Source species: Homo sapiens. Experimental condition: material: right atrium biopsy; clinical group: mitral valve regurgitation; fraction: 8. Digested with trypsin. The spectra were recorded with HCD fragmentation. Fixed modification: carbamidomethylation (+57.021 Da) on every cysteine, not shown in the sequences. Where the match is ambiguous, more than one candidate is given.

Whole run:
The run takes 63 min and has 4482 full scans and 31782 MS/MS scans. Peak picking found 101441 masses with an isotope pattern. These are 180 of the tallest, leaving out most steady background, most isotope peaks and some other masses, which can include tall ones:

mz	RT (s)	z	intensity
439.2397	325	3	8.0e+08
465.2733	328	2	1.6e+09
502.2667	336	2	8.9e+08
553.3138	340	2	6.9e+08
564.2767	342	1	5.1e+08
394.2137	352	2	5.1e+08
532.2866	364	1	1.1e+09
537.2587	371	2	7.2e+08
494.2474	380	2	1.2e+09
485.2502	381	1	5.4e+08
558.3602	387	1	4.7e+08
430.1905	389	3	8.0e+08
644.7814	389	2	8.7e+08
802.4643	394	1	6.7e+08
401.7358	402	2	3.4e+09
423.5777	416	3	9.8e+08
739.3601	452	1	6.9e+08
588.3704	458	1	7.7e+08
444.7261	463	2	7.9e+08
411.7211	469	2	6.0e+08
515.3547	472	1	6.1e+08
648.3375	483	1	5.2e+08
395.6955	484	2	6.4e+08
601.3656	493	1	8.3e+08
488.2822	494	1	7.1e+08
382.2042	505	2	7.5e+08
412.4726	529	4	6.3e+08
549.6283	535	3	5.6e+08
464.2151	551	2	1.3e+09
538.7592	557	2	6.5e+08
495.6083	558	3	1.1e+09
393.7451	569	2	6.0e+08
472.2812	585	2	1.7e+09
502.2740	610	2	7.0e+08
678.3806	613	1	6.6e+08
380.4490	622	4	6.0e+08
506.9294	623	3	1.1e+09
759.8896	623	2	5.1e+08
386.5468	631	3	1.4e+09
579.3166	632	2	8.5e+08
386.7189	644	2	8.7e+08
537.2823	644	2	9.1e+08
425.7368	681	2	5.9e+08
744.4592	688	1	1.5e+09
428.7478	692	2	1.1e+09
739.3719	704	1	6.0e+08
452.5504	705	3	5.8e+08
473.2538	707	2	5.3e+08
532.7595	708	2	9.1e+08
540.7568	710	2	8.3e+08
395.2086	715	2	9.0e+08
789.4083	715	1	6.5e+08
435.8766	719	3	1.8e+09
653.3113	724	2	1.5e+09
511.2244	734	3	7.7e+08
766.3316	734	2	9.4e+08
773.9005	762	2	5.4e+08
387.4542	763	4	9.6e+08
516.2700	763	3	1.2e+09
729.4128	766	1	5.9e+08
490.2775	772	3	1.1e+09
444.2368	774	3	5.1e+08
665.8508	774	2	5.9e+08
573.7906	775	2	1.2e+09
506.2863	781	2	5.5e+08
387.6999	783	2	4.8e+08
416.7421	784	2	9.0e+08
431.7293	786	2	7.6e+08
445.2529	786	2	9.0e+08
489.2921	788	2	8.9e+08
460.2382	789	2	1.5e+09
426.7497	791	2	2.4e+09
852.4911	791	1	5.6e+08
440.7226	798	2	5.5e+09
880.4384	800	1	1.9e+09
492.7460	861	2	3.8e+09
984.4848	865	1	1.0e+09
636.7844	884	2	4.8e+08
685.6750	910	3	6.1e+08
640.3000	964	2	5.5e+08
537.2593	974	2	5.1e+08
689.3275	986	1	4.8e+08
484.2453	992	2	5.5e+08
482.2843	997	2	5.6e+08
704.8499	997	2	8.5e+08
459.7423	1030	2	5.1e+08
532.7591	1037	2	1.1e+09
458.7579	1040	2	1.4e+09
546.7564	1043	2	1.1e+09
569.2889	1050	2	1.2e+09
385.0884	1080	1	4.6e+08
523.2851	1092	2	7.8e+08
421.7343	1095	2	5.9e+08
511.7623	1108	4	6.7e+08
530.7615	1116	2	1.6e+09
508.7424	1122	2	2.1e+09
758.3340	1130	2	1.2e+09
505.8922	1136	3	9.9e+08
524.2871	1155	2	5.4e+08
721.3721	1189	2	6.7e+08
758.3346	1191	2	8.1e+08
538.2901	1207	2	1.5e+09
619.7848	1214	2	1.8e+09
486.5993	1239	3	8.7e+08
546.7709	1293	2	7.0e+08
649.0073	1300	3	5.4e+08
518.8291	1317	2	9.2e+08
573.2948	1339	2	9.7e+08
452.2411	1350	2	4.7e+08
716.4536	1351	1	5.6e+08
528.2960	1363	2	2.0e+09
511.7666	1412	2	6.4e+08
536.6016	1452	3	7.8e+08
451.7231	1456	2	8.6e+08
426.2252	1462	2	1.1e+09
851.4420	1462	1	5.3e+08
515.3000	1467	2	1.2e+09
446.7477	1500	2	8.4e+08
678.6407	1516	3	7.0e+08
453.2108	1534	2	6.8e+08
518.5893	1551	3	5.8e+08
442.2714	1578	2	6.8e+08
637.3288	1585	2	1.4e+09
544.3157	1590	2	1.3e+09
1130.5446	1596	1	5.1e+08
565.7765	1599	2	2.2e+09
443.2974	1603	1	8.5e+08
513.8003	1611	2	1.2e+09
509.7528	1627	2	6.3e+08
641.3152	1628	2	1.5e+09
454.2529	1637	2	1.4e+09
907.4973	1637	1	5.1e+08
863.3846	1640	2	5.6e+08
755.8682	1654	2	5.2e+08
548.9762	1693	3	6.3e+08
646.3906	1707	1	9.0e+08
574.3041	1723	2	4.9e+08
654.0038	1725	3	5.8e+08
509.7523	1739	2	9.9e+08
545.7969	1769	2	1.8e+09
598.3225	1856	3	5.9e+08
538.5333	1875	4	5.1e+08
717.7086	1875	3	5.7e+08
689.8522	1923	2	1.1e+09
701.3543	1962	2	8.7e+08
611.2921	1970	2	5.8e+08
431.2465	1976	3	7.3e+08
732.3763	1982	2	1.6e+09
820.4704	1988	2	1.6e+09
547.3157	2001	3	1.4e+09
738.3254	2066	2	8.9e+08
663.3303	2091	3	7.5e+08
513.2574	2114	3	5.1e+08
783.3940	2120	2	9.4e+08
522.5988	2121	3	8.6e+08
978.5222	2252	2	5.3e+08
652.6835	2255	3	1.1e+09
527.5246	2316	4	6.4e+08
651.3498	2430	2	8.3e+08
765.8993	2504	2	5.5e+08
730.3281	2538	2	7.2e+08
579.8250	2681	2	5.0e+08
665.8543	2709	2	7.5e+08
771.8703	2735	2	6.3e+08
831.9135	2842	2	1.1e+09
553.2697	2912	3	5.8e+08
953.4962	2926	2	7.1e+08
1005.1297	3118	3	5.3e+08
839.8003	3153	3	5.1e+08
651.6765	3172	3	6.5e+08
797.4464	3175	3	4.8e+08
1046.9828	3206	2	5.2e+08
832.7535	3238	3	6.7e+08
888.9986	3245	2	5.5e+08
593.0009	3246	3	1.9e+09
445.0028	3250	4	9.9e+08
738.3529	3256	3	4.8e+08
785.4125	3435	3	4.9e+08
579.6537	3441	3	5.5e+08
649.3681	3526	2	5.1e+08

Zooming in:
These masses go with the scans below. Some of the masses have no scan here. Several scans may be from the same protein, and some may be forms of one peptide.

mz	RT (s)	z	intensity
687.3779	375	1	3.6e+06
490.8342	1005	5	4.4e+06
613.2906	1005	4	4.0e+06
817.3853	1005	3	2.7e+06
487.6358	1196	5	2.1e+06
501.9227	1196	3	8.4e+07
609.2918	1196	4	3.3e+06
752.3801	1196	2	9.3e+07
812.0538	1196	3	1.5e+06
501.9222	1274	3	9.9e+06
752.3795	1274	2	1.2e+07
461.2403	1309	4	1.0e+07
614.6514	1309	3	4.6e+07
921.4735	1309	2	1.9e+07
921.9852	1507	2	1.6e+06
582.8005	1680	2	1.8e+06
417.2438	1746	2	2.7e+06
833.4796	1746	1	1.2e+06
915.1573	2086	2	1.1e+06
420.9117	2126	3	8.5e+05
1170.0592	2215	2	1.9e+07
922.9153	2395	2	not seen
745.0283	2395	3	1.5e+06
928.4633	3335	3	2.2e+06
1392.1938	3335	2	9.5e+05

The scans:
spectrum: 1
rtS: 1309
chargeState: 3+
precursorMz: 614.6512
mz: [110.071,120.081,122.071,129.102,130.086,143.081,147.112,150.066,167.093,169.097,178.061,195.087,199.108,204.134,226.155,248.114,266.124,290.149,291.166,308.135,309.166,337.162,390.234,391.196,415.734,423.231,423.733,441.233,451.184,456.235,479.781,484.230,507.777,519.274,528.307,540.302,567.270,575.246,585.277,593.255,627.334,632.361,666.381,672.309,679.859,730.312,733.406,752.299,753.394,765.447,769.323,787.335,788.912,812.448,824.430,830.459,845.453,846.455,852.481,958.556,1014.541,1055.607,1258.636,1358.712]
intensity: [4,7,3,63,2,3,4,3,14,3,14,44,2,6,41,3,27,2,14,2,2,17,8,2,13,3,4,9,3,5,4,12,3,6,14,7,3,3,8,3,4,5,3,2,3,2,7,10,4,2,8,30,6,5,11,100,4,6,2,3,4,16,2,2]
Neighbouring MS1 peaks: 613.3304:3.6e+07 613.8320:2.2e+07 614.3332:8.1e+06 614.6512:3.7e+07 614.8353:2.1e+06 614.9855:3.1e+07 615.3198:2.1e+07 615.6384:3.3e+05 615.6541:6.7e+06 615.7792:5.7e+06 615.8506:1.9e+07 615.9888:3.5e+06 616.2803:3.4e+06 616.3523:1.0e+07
Peaks accounted for:
mz,ion
830.459,y8+
129.102,y1-H2O+
195.087,b2+
226.155,int(PK)
787.335,b8+
266.124,b3+
337.162,b4+
1055.607,y10+
528.307,y10++
291.166,y3+
167.093,a2+
415.734,y8++
484.230,b5+
824.430,y16++
441.233,int(PTIE)
769.323,b8-H2O+
390.234,y4+
585.277,b6+
733.406,y7+
540.302,int(PTIEV)
120.081,Imm-F
204.134,y2+
519.274,y5+
788.912,y15++
632.361,y6+
812.448,y8-H2O+
456.235,a5+
479.781,y9++
147.112,y1+
110.071,Imm-H
753.394,y14++
627.334,int(PTIEVS)
248.114,b3-H2O+
567.270,b6-H2O+
451.184,int(FTSD)
679.859,y13++
666.381,int(PKPTIE)
143.081,int(AA)
958.556,y9+
199.108,int(PT)
309.166,a4+
1358.712,y13+
391.196,int(AAFT)
290.149,int(AAF)
672.309,b7+
130.086,y1-NH3+
What it could be:
1. GHAAFTSDPKPTIEVSGK 0.99
Protein: Glutathione reductase, mitochondrial (GSR, P00390)

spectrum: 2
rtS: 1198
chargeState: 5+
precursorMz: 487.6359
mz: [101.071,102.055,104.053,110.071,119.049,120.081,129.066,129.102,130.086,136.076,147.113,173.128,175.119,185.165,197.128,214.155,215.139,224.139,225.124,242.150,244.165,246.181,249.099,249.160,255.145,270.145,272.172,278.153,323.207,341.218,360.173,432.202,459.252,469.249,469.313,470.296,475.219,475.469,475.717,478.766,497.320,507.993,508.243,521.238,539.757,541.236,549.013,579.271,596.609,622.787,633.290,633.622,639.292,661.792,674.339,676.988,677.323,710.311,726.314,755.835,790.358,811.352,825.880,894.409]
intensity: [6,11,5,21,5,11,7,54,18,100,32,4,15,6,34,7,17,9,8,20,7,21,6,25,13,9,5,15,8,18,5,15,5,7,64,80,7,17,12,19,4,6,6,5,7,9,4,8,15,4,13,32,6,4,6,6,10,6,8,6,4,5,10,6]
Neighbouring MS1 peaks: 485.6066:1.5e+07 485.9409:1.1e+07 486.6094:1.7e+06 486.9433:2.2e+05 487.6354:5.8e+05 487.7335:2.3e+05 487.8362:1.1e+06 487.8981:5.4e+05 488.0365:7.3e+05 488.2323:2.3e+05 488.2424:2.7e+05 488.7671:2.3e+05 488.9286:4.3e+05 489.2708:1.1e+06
Peaks accounted for:
mz,ion
136.076,Imm-Y
129.102,y1-H2O+
147.113,y1+
110.071,Imm-H
130.086,y1-NH3+
215.139,a2+
278.153,y2+
596.609,y14+++
102.055,a1+
677.323,y16+++ isotope
825.880,y13++
726.314,y11++
225.124,b2-H2O+
539.757,y8++
101.071,Imm-Q
894.409,y14++
639.292,y15+++
676.988,y16+++
104.053,Imm-M
521.238,y4+
360.173,y8+++
661.792,y10++
790.358,y12++
What it could be:
1. ELYIQHAKEDETRYHNEMK 0.99
Protein: Transcription factor A, mitochondrial (TFAM, Q00059)

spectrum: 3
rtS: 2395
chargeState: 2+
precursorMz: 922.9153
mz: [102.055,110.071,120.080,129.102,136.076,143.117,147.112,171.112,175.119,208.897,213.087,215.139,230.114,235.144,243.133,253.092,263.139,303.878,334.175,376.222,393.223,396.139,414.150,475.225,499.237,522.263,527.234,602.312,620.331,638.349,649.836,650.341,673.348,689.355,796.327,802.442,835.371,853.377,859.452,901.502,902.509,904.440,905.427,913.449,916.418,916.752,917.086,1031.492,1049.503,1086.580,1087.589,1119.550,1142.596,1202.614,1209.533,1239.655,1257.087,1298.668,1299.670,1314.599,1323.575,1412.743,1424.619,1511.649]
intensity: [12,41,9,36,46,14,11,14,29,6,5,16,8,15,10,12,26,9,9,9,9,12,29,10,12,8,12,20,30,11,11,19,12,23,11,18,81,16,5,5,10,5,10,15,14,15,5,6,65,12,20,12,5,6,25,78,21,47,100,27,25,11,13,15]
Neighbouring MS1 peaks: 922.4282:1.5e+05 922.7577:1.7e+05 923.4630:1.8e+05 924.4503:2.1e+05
Peaks accounted for:
mz,ion
835.371,y6-H2O+
1049.503,y8+
136.076,Imm-Y
175.119,y1+
1209.533,y9+
1323.575,b11+
853.377,y6+
1511.649,y12+
143.117,a2+
171.112,b2+
1424.619,y11+
102.055,Imm-E
796.327,b7+
334.175,b3+
120.080,Imm-F
393.223,y3+
1031.492,y8-H2O+
What it could be:
1. AVYSTNCPVW(ox)EEAFR 0.75
Protein: Extended synaptotagmin-1 (ESYT1, Q9BSJ8), if the peptide is right

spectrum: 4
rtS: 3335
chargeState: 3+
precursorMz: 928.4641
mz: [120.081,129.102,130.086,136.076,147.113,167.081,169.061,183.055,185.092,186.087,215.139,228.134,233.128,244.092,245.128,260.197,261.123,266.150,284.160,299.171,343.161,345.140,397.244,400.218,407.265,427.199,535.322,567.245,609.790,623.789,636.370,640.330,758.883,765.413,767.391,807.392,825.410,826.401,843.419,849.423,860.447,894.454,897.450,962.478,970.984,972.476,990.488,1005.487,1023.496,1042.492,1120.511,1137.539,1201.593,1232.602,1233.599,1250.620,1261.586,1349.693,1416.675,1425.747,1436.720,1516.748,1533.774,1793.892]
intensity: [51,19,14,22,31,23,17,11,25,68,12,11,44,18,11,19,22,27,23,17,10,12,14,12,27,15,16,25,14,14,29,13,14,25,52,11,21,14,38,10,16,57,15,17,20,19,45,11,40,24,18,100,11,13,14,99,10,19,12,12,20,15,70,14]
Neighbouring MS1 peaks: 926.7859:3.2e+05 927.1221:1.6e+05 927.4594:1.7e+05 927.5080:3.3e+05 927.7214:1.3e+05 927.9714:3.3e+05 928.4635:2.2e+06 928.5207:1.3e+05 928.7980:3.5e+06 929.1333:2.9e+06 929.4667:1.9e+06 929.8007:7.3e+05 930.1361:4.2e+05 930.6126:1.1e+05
Peaks accounted for:
mz,ion
1137.539,y9+
186.087,b2+
894.454,y7+
767.391,y13++
120.081,Imm-F
990.488,b9+
233.128,int(PY-CO)
1023.496,y8+
843.419,b8+
147.113,y1+
636.370,y5+
266.150,int(PSV-H2O)
407.265,y3+
765.413,y6+
185.092,int(PS)
284.160,int(PSV)
167.081,int(PS-H2O)
261.123,int(PY)
136.076,Imm-Y
825.410,b8-H2O+
970.984,y16++
1436.720,y12+
972.476,b9-H2O+
1349.693,y11+
260.197,y2+
129.102,y1-H2O+
244.092,int(DQ)
1120.511,y9-NH3+
169.061,b2-NH3+
299.171,b3+
962.478,y16-NH3++
535.322,y4+
897.450,y15++
758.883,y13-NH3++
1793.892,y15+
1233.599,b11-H2O+ isotope
397.244,int(PSVL)
130.086,y1-NH3+
1232.602,b11-H2O+
640.330,int(PSVLNE)
400.218,b4+
345.140,int(TDQ)
215.139,int(LT)
1416.675,b13-H2O+
228.134,int(QV)
1005.487,y8-H2O+
245.128,int(FP)
343.161,int(DQV)
What it could be:
1. GQLTTDQVFPYPSVLNEEQ(deam)TQFLK 0.99
Protein: Very long-chain specific acyl-CoA dehydrogenase, mitochondrial (ACADVL, P49748)

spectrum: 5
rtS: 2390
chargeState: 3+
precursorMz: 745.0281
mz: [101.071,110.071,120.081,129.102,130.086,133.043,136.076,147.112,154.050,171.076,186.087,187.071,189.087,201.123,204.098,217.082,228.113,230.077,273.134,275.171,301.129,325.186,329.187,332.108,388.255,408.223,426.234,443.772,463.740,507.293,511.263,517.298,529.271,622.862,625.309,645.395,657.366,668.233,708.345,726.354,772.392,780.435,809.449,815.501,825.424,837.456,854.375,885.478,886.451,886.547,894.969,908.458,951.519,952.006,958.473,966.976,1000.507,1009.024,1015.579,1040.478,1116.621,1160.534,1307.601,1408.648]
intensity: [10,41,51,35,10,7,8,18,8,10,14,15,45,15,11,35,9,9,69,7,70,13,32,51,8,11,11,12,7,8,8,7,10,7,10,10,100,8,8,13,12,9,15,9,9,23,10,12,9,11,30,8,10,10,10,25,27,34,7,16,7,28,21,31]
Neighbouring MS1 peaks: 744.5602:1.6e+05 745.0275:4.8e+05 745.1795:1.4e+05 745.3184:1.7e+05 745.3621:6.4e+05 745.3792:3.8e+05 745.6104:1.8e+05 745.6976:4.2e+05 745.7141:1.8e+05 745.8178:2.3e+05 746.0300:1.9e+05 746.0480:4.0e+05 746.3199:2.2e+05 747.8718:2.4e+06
Peaks accounted for:
mz,ion
657.366,y5+
301.129,b2+
273.134,a2+
120.081,Imm-F
110.071,Imm-H
129.102,y1-H2O+
329.187,y5++
1408.648,y11+
1160.534,y9+
1000.507,y8+
966.976,y16++
1307.601,y10+
147.112,y1+
201.123,int(TV)
726.354,b6+
325.186,int(PLN)
885.478,y7+
772.392,y6+
426.234,int(PLNT)
101.071,Imm-Q
130.086,y1-NH3+
625.309,b5+
825.424,b7+
708.345,b6-H2O+
511.263,b4+
136.076,Imm-Y
908.458,b8-H2O+
133.043,Imm-C(cam)
463.740,b8++
What it could be:
1. HYPLNTVTFCDLDPQERK 0.99
Protein: Tensin-1 (TNS1, Q9HBL0)
Looks chimeric with: SEDLDNSIDKTEAGIKELQK, charge 3, m/z 745.04; its peaks: b2+ 217.082, y2+ 275.171, b3+ 332.108, y3+ 388.255, y4+ 517.298, y5+ 645.395, y7+ 815.501, y9+ 1015.579, y10+ 1116.621

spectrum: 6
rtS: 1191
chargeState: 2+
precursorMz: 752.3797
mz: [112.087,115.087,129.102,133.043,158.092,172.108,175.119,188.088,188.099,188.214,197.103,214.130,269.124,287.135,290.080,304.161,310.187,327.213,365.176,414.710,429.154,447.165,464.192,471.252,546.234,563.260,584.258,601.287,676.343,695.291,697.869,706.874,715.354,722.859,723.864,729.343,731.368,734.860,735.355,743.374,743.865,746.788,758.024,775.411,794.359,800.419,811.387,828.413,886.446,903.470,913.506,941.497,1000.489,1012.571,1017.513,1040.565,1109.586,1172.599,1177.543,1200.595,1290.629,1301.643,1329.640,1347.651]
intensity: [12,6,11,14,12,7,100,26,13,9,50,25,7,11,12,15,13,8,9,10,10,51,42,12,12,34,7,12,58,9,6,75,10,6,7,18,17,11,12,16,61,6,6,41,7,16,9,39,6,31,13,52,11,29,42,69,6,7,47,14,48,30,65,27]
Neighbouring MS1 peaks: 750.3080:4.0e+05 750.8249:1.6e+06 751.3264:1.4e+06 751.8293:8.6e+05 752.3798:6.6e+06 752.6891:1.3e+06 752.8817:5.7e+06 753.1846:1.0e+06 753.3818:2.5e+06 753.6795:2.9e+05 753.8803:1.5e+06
Peaks accounted for:
mz,ion
175.119,y1+
1040.565,b9+
1329.640,b11+
743.865,parent-NH3++
676.343,y5+
941.497,b8+
447.165,y3-NH3+
197.103,b2-NH3+
1290.629,y10+
1177.543,y9+
464.192,y3+
1017.513,y8+
775.411,y6+
828.413,b7+
563.260,y4+
903.470,y7+
1301.643,a11+
1012.571,a9+
214.130,b2+
729.343,b6+
800.419,a7+
743.374,parent-H2O++
304.161,y2+
133.043,Imm-C(cam)
1200.595,b10+
913.506,a8+
310.187,b3-NH3+
158.092,y1-NH3+
546.234,y4-NH3+
112.087,Imm-R-NH3
471.252,b8++
290.080,int(CE)
601.287,b5+
1000.489,y8-NH3+
287.135,y2-NH3+
715.354,y11-NH3++
414.710,b7++
365.176,b6++
811.387,b7-NH3+
327.213,b3+
1172.599,a10+
723.864,y11++
584.258,b5-NH3+
886.446,y7-NH3+
What it could be:
1. GRICNQVLVCER 0.99
Protein: Succinate--CoA ligase [ADP-forming] subunit beta, mitochondrial (SUCLA2, Q9P2R7)

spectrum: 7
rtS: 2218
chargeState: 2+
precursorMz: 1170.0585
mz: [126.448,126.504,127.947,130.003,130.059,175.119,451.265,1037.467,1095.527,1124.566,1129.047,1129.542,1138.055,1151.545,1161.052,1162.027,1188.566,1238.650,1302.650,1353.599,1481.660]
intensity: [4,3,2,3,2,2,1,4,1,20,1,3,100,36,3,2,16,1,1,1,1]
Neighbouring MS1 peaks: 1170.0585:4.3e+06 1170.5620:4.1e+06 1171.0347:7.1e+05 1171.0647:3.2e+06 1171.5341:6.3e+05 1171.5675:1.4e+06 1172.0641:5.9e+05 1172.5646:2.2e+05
Peaks accounted for:
mz,ion
1138.055,parent-CH4SO++
1151.545,y8+
1124.566,b11-CH4SO+
1188.566,b11+
1037.467,y7-NH3+
1161.052,parent-H2O++
175.119,y1+
451.265,y3+
1353.599,y10+
1481.660,y11+
What it could be:
1. IREGM(ox)AALQSDPW(diox)QQELYR 0.35
Protein: Very long-chain specific acyl-CoA dehydrogenase, mitochondrial (ACADVL, P49748), if the peptide is right

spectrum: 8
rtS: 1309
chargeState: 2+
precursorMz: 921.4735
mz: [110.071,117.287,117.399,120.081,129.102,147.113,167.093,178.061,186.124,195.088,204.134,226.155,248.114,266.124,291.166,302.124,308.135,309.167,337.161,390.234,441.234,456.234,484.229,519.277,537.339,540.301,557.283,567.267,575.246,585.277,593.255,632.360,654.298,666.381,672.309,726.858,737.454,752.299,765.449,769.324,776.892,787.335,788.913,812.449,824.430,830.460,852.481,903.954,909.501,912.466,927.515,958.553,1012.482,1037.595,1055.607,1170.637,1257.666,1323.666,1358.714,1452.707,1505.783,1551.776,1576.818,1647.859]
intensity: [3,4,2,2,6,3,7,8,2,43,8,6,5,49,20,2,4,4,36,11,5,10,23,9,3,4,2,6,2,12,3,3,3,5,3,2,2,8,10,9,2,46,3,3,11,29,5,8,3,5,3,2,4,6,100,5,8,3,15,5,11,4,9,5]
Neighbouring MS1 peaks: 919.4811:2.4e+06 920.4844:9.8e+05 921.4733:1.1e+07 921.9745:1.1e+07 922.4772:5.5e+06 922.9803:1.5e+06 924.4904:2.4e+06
The same neutral mass as scan 1, in a different charge state and at about the same time. Shared peaks include that scan's y5+, y6+, y8+, y9+, y10+, y13+, y15++ and y16++.
Peaks accounted for:
mz,ion
1055.607,y10+
266.124,b3+
787.335,b8+
195.088,b2+
337.161,b4+
830.460,y8+
484.229,b5+
291.166,y3+
1358.714,y13+
585.277,b6+
1505.783,y14+
390.234,y4+
824.430,y16++
456.234,a5+
769.324,b8-H2O+
519.277,y5+
1576.818,y15+
204.134,y2+
1257.666,y12+
167.093,a2+
1037.595,y10-H2O+
226.155,int(PK)
129.102,y1-H2O+
567.267,b6-H2O+
1647.859,y16+
666.381,int(PKPTIE)
248.114,b3-H2O+
1452.707,b14+
1170.637,y11+
912.466,parent-H2O++
441.234,int(PTIE)
540.301,int(PTIEV)
1012.482,b10+
309.167,a4+
1551.776,b15+
147.113,y1+
672.309,b7+
632.360,y6+
654.298,b7-H2O+
788.913,y15++
537.339,int(PKPTI)
110.071,Imm-H
1323.666,b13+
812.449,y8-H2O+
557.283,a6+
726.858,b14++
958.553,y9+
186.124,y2-H2O+
120.081,Imm-F
What it could be:
1. GHAAFTSDPKPTIEVSGK 0.99
Protein: Glutathione reductase, mitochondrial (GSR, P00390)

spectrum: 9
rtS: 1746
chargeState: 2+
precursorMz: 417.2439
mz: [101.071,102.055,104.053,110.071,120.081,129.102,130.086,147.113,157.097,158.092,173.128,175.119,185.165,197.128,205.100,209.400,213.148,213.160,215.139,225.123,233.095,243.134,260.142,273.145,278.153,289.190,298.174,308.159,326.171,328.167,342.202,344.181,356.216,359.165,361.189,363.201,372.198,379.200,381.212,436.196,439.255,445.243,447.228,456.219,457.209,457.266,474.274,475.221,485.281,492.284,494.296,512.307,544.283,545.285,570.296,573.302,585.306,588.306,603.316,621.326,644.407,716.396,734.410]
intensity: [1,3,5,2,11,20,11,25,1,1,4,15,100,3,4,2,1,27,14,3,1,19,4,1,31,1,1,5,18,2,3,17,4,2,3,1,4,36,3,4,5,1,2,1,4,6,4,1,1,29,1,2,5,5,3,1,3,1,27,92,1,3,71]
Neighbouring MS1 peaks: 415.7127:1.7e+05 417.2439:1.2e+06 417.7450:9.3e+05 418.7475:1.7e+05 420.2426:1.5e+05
Peaks accounted for:
mz,ion
185.165,a2+
621.326,y5+
734.410,y6+
379.200,y3+
278.153,y2+
492.284,y4+
213.160,b2+
603.316,y5-H2O+
147.113,y1+
129.102,y1-H2O+
243.134,int(LE)
326.171,int(ELT-H2O)
344.181,int(ELT)
215.139,int(LT)
130.086,y1-NH3+
457.266,int(LELT)
104.053,Imm-M
260.142,y2-H2O+
356.216,int(LEL)
474.274,y4-H2O+
205.100,int(TM-CO)
197.128,int(LT-H2O)
342.202,b3+
716.396,y6-H2O+
361.189,y3-H2O+
225.123,int(LE-H2O)
102.055,Imm-E
233.095,int(TM)
475.221,int(ELTM)
What it could be:
1. VLELTMK 0.99
Protein: Myocardial zonula adherens protein (MYZAP, P0CAP1)

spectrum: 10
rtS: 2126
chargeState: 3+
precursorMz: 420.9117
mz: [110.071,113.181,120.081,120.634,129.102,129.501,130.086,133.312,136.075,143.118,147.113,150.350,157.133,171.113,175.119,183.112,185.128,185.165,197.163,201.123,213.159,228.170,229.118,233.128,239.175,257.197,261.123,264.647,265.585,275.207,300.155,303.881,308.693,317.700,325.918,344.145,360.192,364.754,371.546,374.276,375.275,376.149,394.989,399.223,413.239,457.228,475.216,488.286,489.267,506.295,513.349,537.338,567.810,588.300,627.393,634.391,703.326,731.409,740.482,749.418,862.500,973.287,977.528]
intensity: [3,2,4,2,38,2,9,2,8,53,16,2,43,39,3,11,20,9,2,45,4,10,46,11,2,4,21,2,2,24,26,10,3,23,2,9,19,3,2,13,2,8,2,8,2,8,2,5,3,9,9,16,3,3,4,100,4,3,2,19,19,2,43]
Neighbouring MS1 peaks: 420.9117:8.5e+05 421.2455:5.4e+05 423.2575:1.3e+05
Peaks accounted for:
mz,ion
634.391,y5+
143.118,a2+
229.118,int(LD)
201.123,int(LD-CO)
157.133,int(AL-CO)
977.528,y8+
171.113,b2+
129.102,y1-H2O+
300.155,int(ALD)
275.207,y2+
317.700,y5++
261.123,int(PY)
185.128,int(AL)
360.192,int(PYV)
862.500,y7+
749.418,y6+
147.113,y1+
537.338,y4+
374.276,y3+
233.128,int(PY-CO)
228.170,int(VK)
344.145,int(DLD)
130.086,y1-NH3+
376.149,int(DPY)
136.075,Imm-Y
399.223,b4+
457.228,int(LDLD)
488.286,int(PYVK)
257.197,y2-H2O+
489.267,y8++
731.409,y6-H2O+
413.239,int(ALDL)
475.216,int(DPYV)
What it could be:
1. VALDLDPYVKK 0.99
Protein: SNARE-associated protein Snapin (SNAPIN, O95295)

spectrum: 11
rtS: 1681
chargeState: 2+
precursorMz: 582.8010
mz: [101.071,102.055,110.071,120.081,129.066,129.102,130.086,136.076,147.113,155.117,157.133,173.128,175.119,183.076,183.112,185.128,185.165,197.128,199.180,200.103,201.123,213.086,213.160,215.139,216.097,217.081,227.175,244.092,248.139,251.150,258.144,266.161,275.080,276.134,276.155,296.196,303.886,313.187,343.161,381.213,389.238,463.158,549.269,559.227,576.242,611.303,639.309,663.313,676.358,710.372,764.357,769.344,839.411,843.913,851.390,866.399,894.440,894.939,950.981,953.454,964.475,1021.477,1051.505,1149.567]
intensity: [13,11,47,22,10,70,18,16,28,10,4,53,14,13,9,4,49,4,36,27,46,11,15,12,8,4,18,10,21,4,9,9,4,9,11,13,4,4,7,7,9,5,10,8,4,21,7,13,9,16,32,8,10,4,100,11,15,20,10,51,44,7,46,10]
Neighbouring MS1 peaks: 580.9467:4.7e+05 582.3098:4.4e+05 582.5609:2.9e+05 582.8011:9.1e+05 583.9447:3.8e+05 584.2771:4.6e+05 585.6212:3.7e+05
Peaks accounted for:
mz,ion
851.390,y7+
129.102,y1-H2O+
173.128,a2+
1051.505,y9+
201.123,b2+
964.475,y8+
764.357,y6+
147.113,y1+
130.086,y1-NH3+
663.313,y5+
296.196,b3-H2O+
102.055,Imm-E
276.155,y2+
549.269,y4+
389.238,y3+
183.112,b2-H2O+
258.144,y2-H2O+
463.158,int(STNC)
What it could be:
1. LSLSTNCIEK 0.99
Protein: Dynein axonemal light chain 1 (DNAL1, Q4LDG9)

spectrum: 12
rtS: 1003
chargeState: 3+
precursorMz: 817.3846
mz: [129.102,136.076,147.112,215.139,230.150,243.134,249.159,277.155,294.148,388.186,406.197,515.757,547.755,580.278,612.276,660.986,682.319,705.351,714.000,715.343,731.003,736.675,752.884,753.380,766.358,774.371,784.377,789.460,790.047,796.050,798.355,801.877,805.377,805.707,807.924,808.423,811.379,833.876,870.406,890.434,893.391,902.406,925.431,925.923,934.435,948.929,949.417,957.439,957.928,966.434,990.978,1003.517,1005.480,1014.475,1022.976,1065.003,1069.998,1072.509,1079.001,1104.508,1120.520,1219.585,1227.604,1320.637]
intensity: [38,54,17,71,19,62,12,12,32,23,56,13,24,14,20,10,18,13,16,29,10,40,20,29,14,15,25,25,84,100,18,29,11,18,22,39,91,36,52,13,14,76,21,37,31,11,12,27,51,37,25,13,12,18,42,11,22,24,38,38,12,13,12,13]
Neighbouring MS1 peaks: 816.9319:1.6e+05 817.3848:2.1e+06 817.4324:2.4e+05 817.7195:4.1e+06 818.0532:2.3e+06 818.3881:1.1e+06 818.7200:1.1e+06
Compared with scan 2, this peptide measures about 15.99 Da heavier. Shared peaks include scan 2's y1+. Moved by the same mass, divided by the ion's charge: scan 2's y2+ to 294.148, y8++ to 547.755, y12++ to 798.355, y13++ to 833.876, y14++ to 902.406.
Peaks accounted for:
mz,ion
796.050,parent-CH4SO+++
811.379,parent-H2O+++
902.406,y14++
215.139,a2+
243.134,b2+
406.197,b3+
136.076,Imm-Y
870.406,y14-CH4SO++
957.928,y15-NH3++
1022.976,y16++
736.675,y17+++
1104.508,y17++
1079.001,b17++
129.102,y1-H2O+
966.434,y15++
833.876,y13++
294.148,y2+
934.435,y15-CH4SO++
801.877,y13-CH4SO++
990.978,y16-CH4SO++
547.755,y8++
1072.509,y17-CH4SO++
388.186,b3-H2O+
1069.998,b17-H2O++
612.276,y9++
230.150,y2-CH4SO+
1014.475,b16++
798.355,y12++
682.319,y16+++
147.112,y1+
774.371,y18+++
580.278,y9-CH4SO++
766.358,y12-CH4SO++
515.757,y8-CH4SO++
1227.604,b10+
249.159,int(LY-CO)
1005.480,b16-H2O++
277.155,int(LY)
What it could be:
1. ELYIQHAKEDETRYHNEM(ox)K 0.99
Protein: Transcription factor A, mitochondrial (TFAM, Q00059)

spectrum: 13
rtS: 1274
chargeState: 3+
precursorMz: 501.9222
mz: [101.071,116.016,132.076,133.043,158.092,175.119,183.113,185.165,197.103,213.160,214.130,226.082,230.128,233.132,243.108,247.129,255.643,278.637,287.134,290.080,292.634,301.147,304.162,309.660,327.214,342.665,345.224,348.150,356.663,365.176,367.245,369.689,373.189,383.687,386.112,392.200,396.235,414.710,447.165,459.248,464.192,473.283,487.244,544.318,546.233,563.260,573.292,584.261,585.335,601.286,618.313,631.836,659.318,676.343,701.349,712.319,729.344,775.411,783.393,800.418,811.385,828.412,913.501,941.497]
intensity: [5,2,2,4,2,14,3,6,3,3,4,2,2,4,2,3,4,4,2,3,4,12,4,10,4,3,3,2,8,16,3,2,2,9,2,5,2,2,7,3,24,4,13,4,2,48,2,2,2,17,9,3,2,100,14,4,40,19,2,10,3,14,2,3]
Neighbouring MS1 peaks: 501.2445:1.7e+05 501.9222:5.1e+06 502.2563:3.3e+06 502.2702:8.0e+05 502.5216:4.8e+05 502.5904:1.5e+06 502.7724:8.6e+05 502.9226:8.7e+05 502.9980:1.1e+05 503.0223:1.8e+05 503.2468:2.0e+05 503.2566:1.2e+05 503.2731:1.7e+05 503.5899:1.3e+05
The same neutral mass as scan 6, in a different charge state. Shared peaks include that scan's b7++, b8+, y1+, y2+, y3+, y4+, y5+ and y6+.
Peaks accounted for:
mz,ion
676.343,y5+
563.260,y4+
729.344,b6+
464.192,y3+
775.411,y6+
601.286,b5+
365.176,b6++
175.119,y1+
828.412,b7+
701.349,a6+
487.244,b4+
301.147,b5++
800.418,a7+
356.663,b6-NH3++
447.165,y3-NH3+
185.165,int(VL-CO)
101.071,Imm-Q
712.319,b6-NH3+
133.043,Imm-C(cam)
304.162,y2+
327.214,b3+
214.130,b2+
292.634,b5-NH3++
941.497,b8+
290.080,int(CE)
213.160,int(VL)
197.103,b2-NH3+
459.248,a4+
811.385,b7-NH3+
414.710,b7++
546.233,y4-NH3+
659.318,y5-NH3+
243.108,int(NQ)
573.292,a5+
584.261,b5-NH3+
158.092,y1-NH3+
373.189,int(LVC)
913.501,a8+
287.134,y2-NH3+
What it could be:
1. GRICNQVLVCER 0.99
Protein: Succinate--CoA ligase [ADP-forming] subunit beta, mitochondrial (SUCLA2, Q9P2R7)
Looks chimeric with: RPIPCKLEPGGGAEAQAVR, charge 4, m/z 502.27; its peaks: y3+ 345.224, b3+ 367.245, y4+ 473.283, y5+ 544.318

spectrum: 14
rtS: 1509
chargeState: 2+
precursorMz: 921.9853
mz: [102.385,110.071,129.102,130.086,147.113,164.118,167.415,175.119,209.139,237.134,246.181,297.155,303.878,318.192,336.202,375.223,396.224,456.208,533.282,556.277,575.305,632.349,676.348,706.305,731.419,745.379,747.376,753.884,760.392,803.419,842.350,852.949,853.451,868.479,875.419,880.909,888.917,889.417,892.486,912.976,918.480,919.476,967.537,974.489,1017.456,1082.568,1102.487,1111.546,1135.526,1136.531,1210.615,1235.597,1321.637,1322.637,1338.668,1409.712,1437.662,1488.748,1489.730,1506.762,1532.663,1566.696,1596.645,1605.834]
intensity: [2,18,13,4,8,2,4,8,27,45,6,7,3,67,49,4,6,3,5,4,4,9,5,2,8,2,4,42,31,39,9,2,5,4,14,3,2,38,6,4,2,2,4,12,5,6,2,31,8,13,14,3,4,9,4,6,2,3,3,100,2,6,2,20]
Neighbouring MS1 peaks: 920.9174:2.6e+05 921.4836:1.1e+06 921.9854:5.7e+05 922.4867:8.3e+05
Peaks accounted for:
mz,ion
1506.762,y15+
318.192,b3-H2O+
336.202,b3+
237.134,b2+
753.884,y15++
803.419,y16++
1111.546,y11+
760.392,y8+
209.139,a2+
1605.834,y16+
110.071,Imm-H
1210.615,y12+
875.419,y9+
974.489,y10+
632.349,b6+
1322.637,y13-NH3+ isotope
175.119,y1+
731.419,b7+
297.155,int(PAQ)
1409.712,y14+
1082.568,b10+
396.224,int(VPAQ)
533.282,int(PAQVH)
853.451,y17++ isotope
556.277,y11++
1338.668,y13+
868.479,b8+
912.976,parent-NH3++
967.537,b9+
1321.637,y13-NH3+
1489.730,y15-NH3+
1488.748,y15-H2O+
745.379,y15-NH3++
852.949,y17++
What it could be:
1. HVVPAQVHVN(deam)GGALASER selected as M+1 0.90
Protein: Tensin-1 (TNS1, Q9HBL0)

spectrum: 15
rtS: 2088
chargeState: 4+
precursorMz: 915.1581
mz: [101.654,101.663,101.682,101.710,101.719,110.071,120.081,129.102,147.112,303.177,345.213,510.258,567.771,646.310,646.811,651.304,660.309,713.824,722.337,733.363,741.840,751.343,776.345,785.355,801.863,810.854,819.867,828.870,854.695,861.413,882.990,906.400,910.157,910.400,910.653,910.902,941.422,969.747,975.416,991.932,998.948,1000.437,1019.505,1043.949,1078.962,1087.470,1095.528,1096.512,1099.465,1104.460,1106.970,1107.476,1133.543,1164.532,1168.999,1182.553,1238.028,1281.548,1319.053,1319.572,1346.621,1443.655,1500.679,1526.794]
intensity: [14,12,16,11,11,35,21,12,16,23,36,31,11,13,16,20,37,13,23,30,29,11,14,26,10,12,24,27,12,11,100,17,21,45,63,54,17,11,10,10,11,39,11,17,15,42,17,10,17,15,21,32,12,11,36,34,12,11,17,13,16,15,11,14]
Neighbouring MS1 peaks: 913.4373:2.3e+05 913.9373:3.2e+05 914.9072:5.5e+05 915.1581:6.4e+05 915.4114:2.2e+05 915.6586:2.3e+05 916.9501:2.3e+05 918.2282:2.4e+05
Peaks accounted for:
mz,ion
910.653,parent-NH3++++ isotope
910.902,parent-NH3++++ 2nd isotope
910.400,parent-NH3++++
1087.470,y19++
1000.437,y17++
660.309,b12++
345.213,y3+
1168.999,y20++
110.071,Imm-H
1182.553,b11+
1107.476,b20++ isotope
510.258,y8++
733.363,b7+
741.840,b13++
828.870,b15++
785.355,b14++
819.867,b15-H2O++
722.337,y12++
1106.970,b20++
910.157,parent-H2O++++
120.081,Imm-F
651.304,b12-H2O++
941.422,b17++
1043.949,y18++
1095.528,b10+
1319.053,b24++
147.112,y1+
1346.621,y11+
1443.655,y12+
1078.962,y19-NH3++
1104.460,b29+++
776.345,b14-H2O++
713.824,y12-NH3++
129.102,y1-H2O+
1164.532,b11-H2O+
567.771,y9++
1019.505,y8+
861.413,b8+
1500.679,y13+
991.932,y17-NH3++
What it could be:
1. RIFSGGDQSFSHYSSPQNCGPPDDFRCPNPTK selected as M+2 0.99
Protein: Probable E3 ubiquitin-protein ligase HERC4 (HERC4, Q5GLZ8)

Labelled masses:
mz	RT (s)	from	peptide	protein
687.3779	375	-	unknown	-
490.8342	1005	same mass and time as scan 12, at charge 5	ELYIQHAKEDETRYHNEM(ox)K	TFAM
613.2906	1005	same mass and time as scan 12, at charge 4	ELYIQHAKEDETRYHNEM(ox)K	TFAM
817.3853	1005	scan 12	ELYIQHAKEDETRYHNEM(ox)K	TFAM
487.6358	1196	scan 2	ELYIQHAKEDETRYHNEMK	TFAM
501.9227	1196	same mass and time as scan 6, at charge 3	GRICNQVLVCER	SUCLA2
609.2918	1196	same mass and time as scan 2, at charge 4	ELYIQHAKEDETRYHNEMK	TFAM
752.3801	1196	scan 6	GRICNQVLVCER	SUCLA2
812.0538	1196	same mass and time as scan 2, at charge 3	ELYIQHAKEDETRYHNEMK	TFAM
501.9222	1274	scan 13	GRICNQVLVCER	SUCLA2
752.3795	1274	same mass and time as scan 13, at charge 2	GRICNQVLVCER	SUCLA2
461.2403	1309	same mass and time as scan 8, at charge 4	GHAAFTSDPKPTIEVSGK	GSR
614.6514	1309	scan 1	GHAAFTSDPKPTIEVSGK	GSR
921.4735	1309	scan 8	GHAAFTSDPKPTIEVSGK	GSR
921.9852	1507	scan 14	HVVPAQVHVN(deam)GGALASER selected as M+1	TNS1
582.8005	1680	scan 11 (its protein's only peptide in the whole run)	LSLSTNCIEK	DNAL1 (rests on one peptide)
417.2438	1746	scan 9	VLELTMK	MYZAP
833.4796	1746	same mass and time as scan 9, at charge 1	VLELTMK	MYZAP
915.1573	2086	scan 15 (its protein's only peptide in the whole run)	RIFSGGDQSFSHYSSPQNCGPPDDFRCPNPTK selected as M+2	HERC4 (rests on one peptide)
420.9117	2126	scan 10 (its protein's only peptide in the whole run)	VALDLDPYVKK	SNAPIN (rests on one peptide)
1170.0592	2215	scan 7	IREGM(ox)AALQSDPW(diox)QQELYR (only a guess)	ACADVL, if the peptide is right
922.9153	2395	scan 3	AVYSTNCPVW(ox)EEAFR (uncertain)	ESYT1, if the peptide is right
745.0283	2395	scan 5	HYPLNTVTFCDLDPQERK	TNS1
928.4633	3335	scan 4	GQLTTDQVFPYPSVLNEEQ(deam)TQFLK	ACADVL
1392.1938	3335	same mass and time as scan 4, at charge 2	GQLTTDQVFPYPSVLNEEQ(deam)TQFLK	ACADVL

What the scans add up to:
- Scans 5 and 14: 2 peptides of Tensin-1 (TNS1, Q9HBL0). These scans cover residues 604-621 and 1764-1781 of its 1839 residues.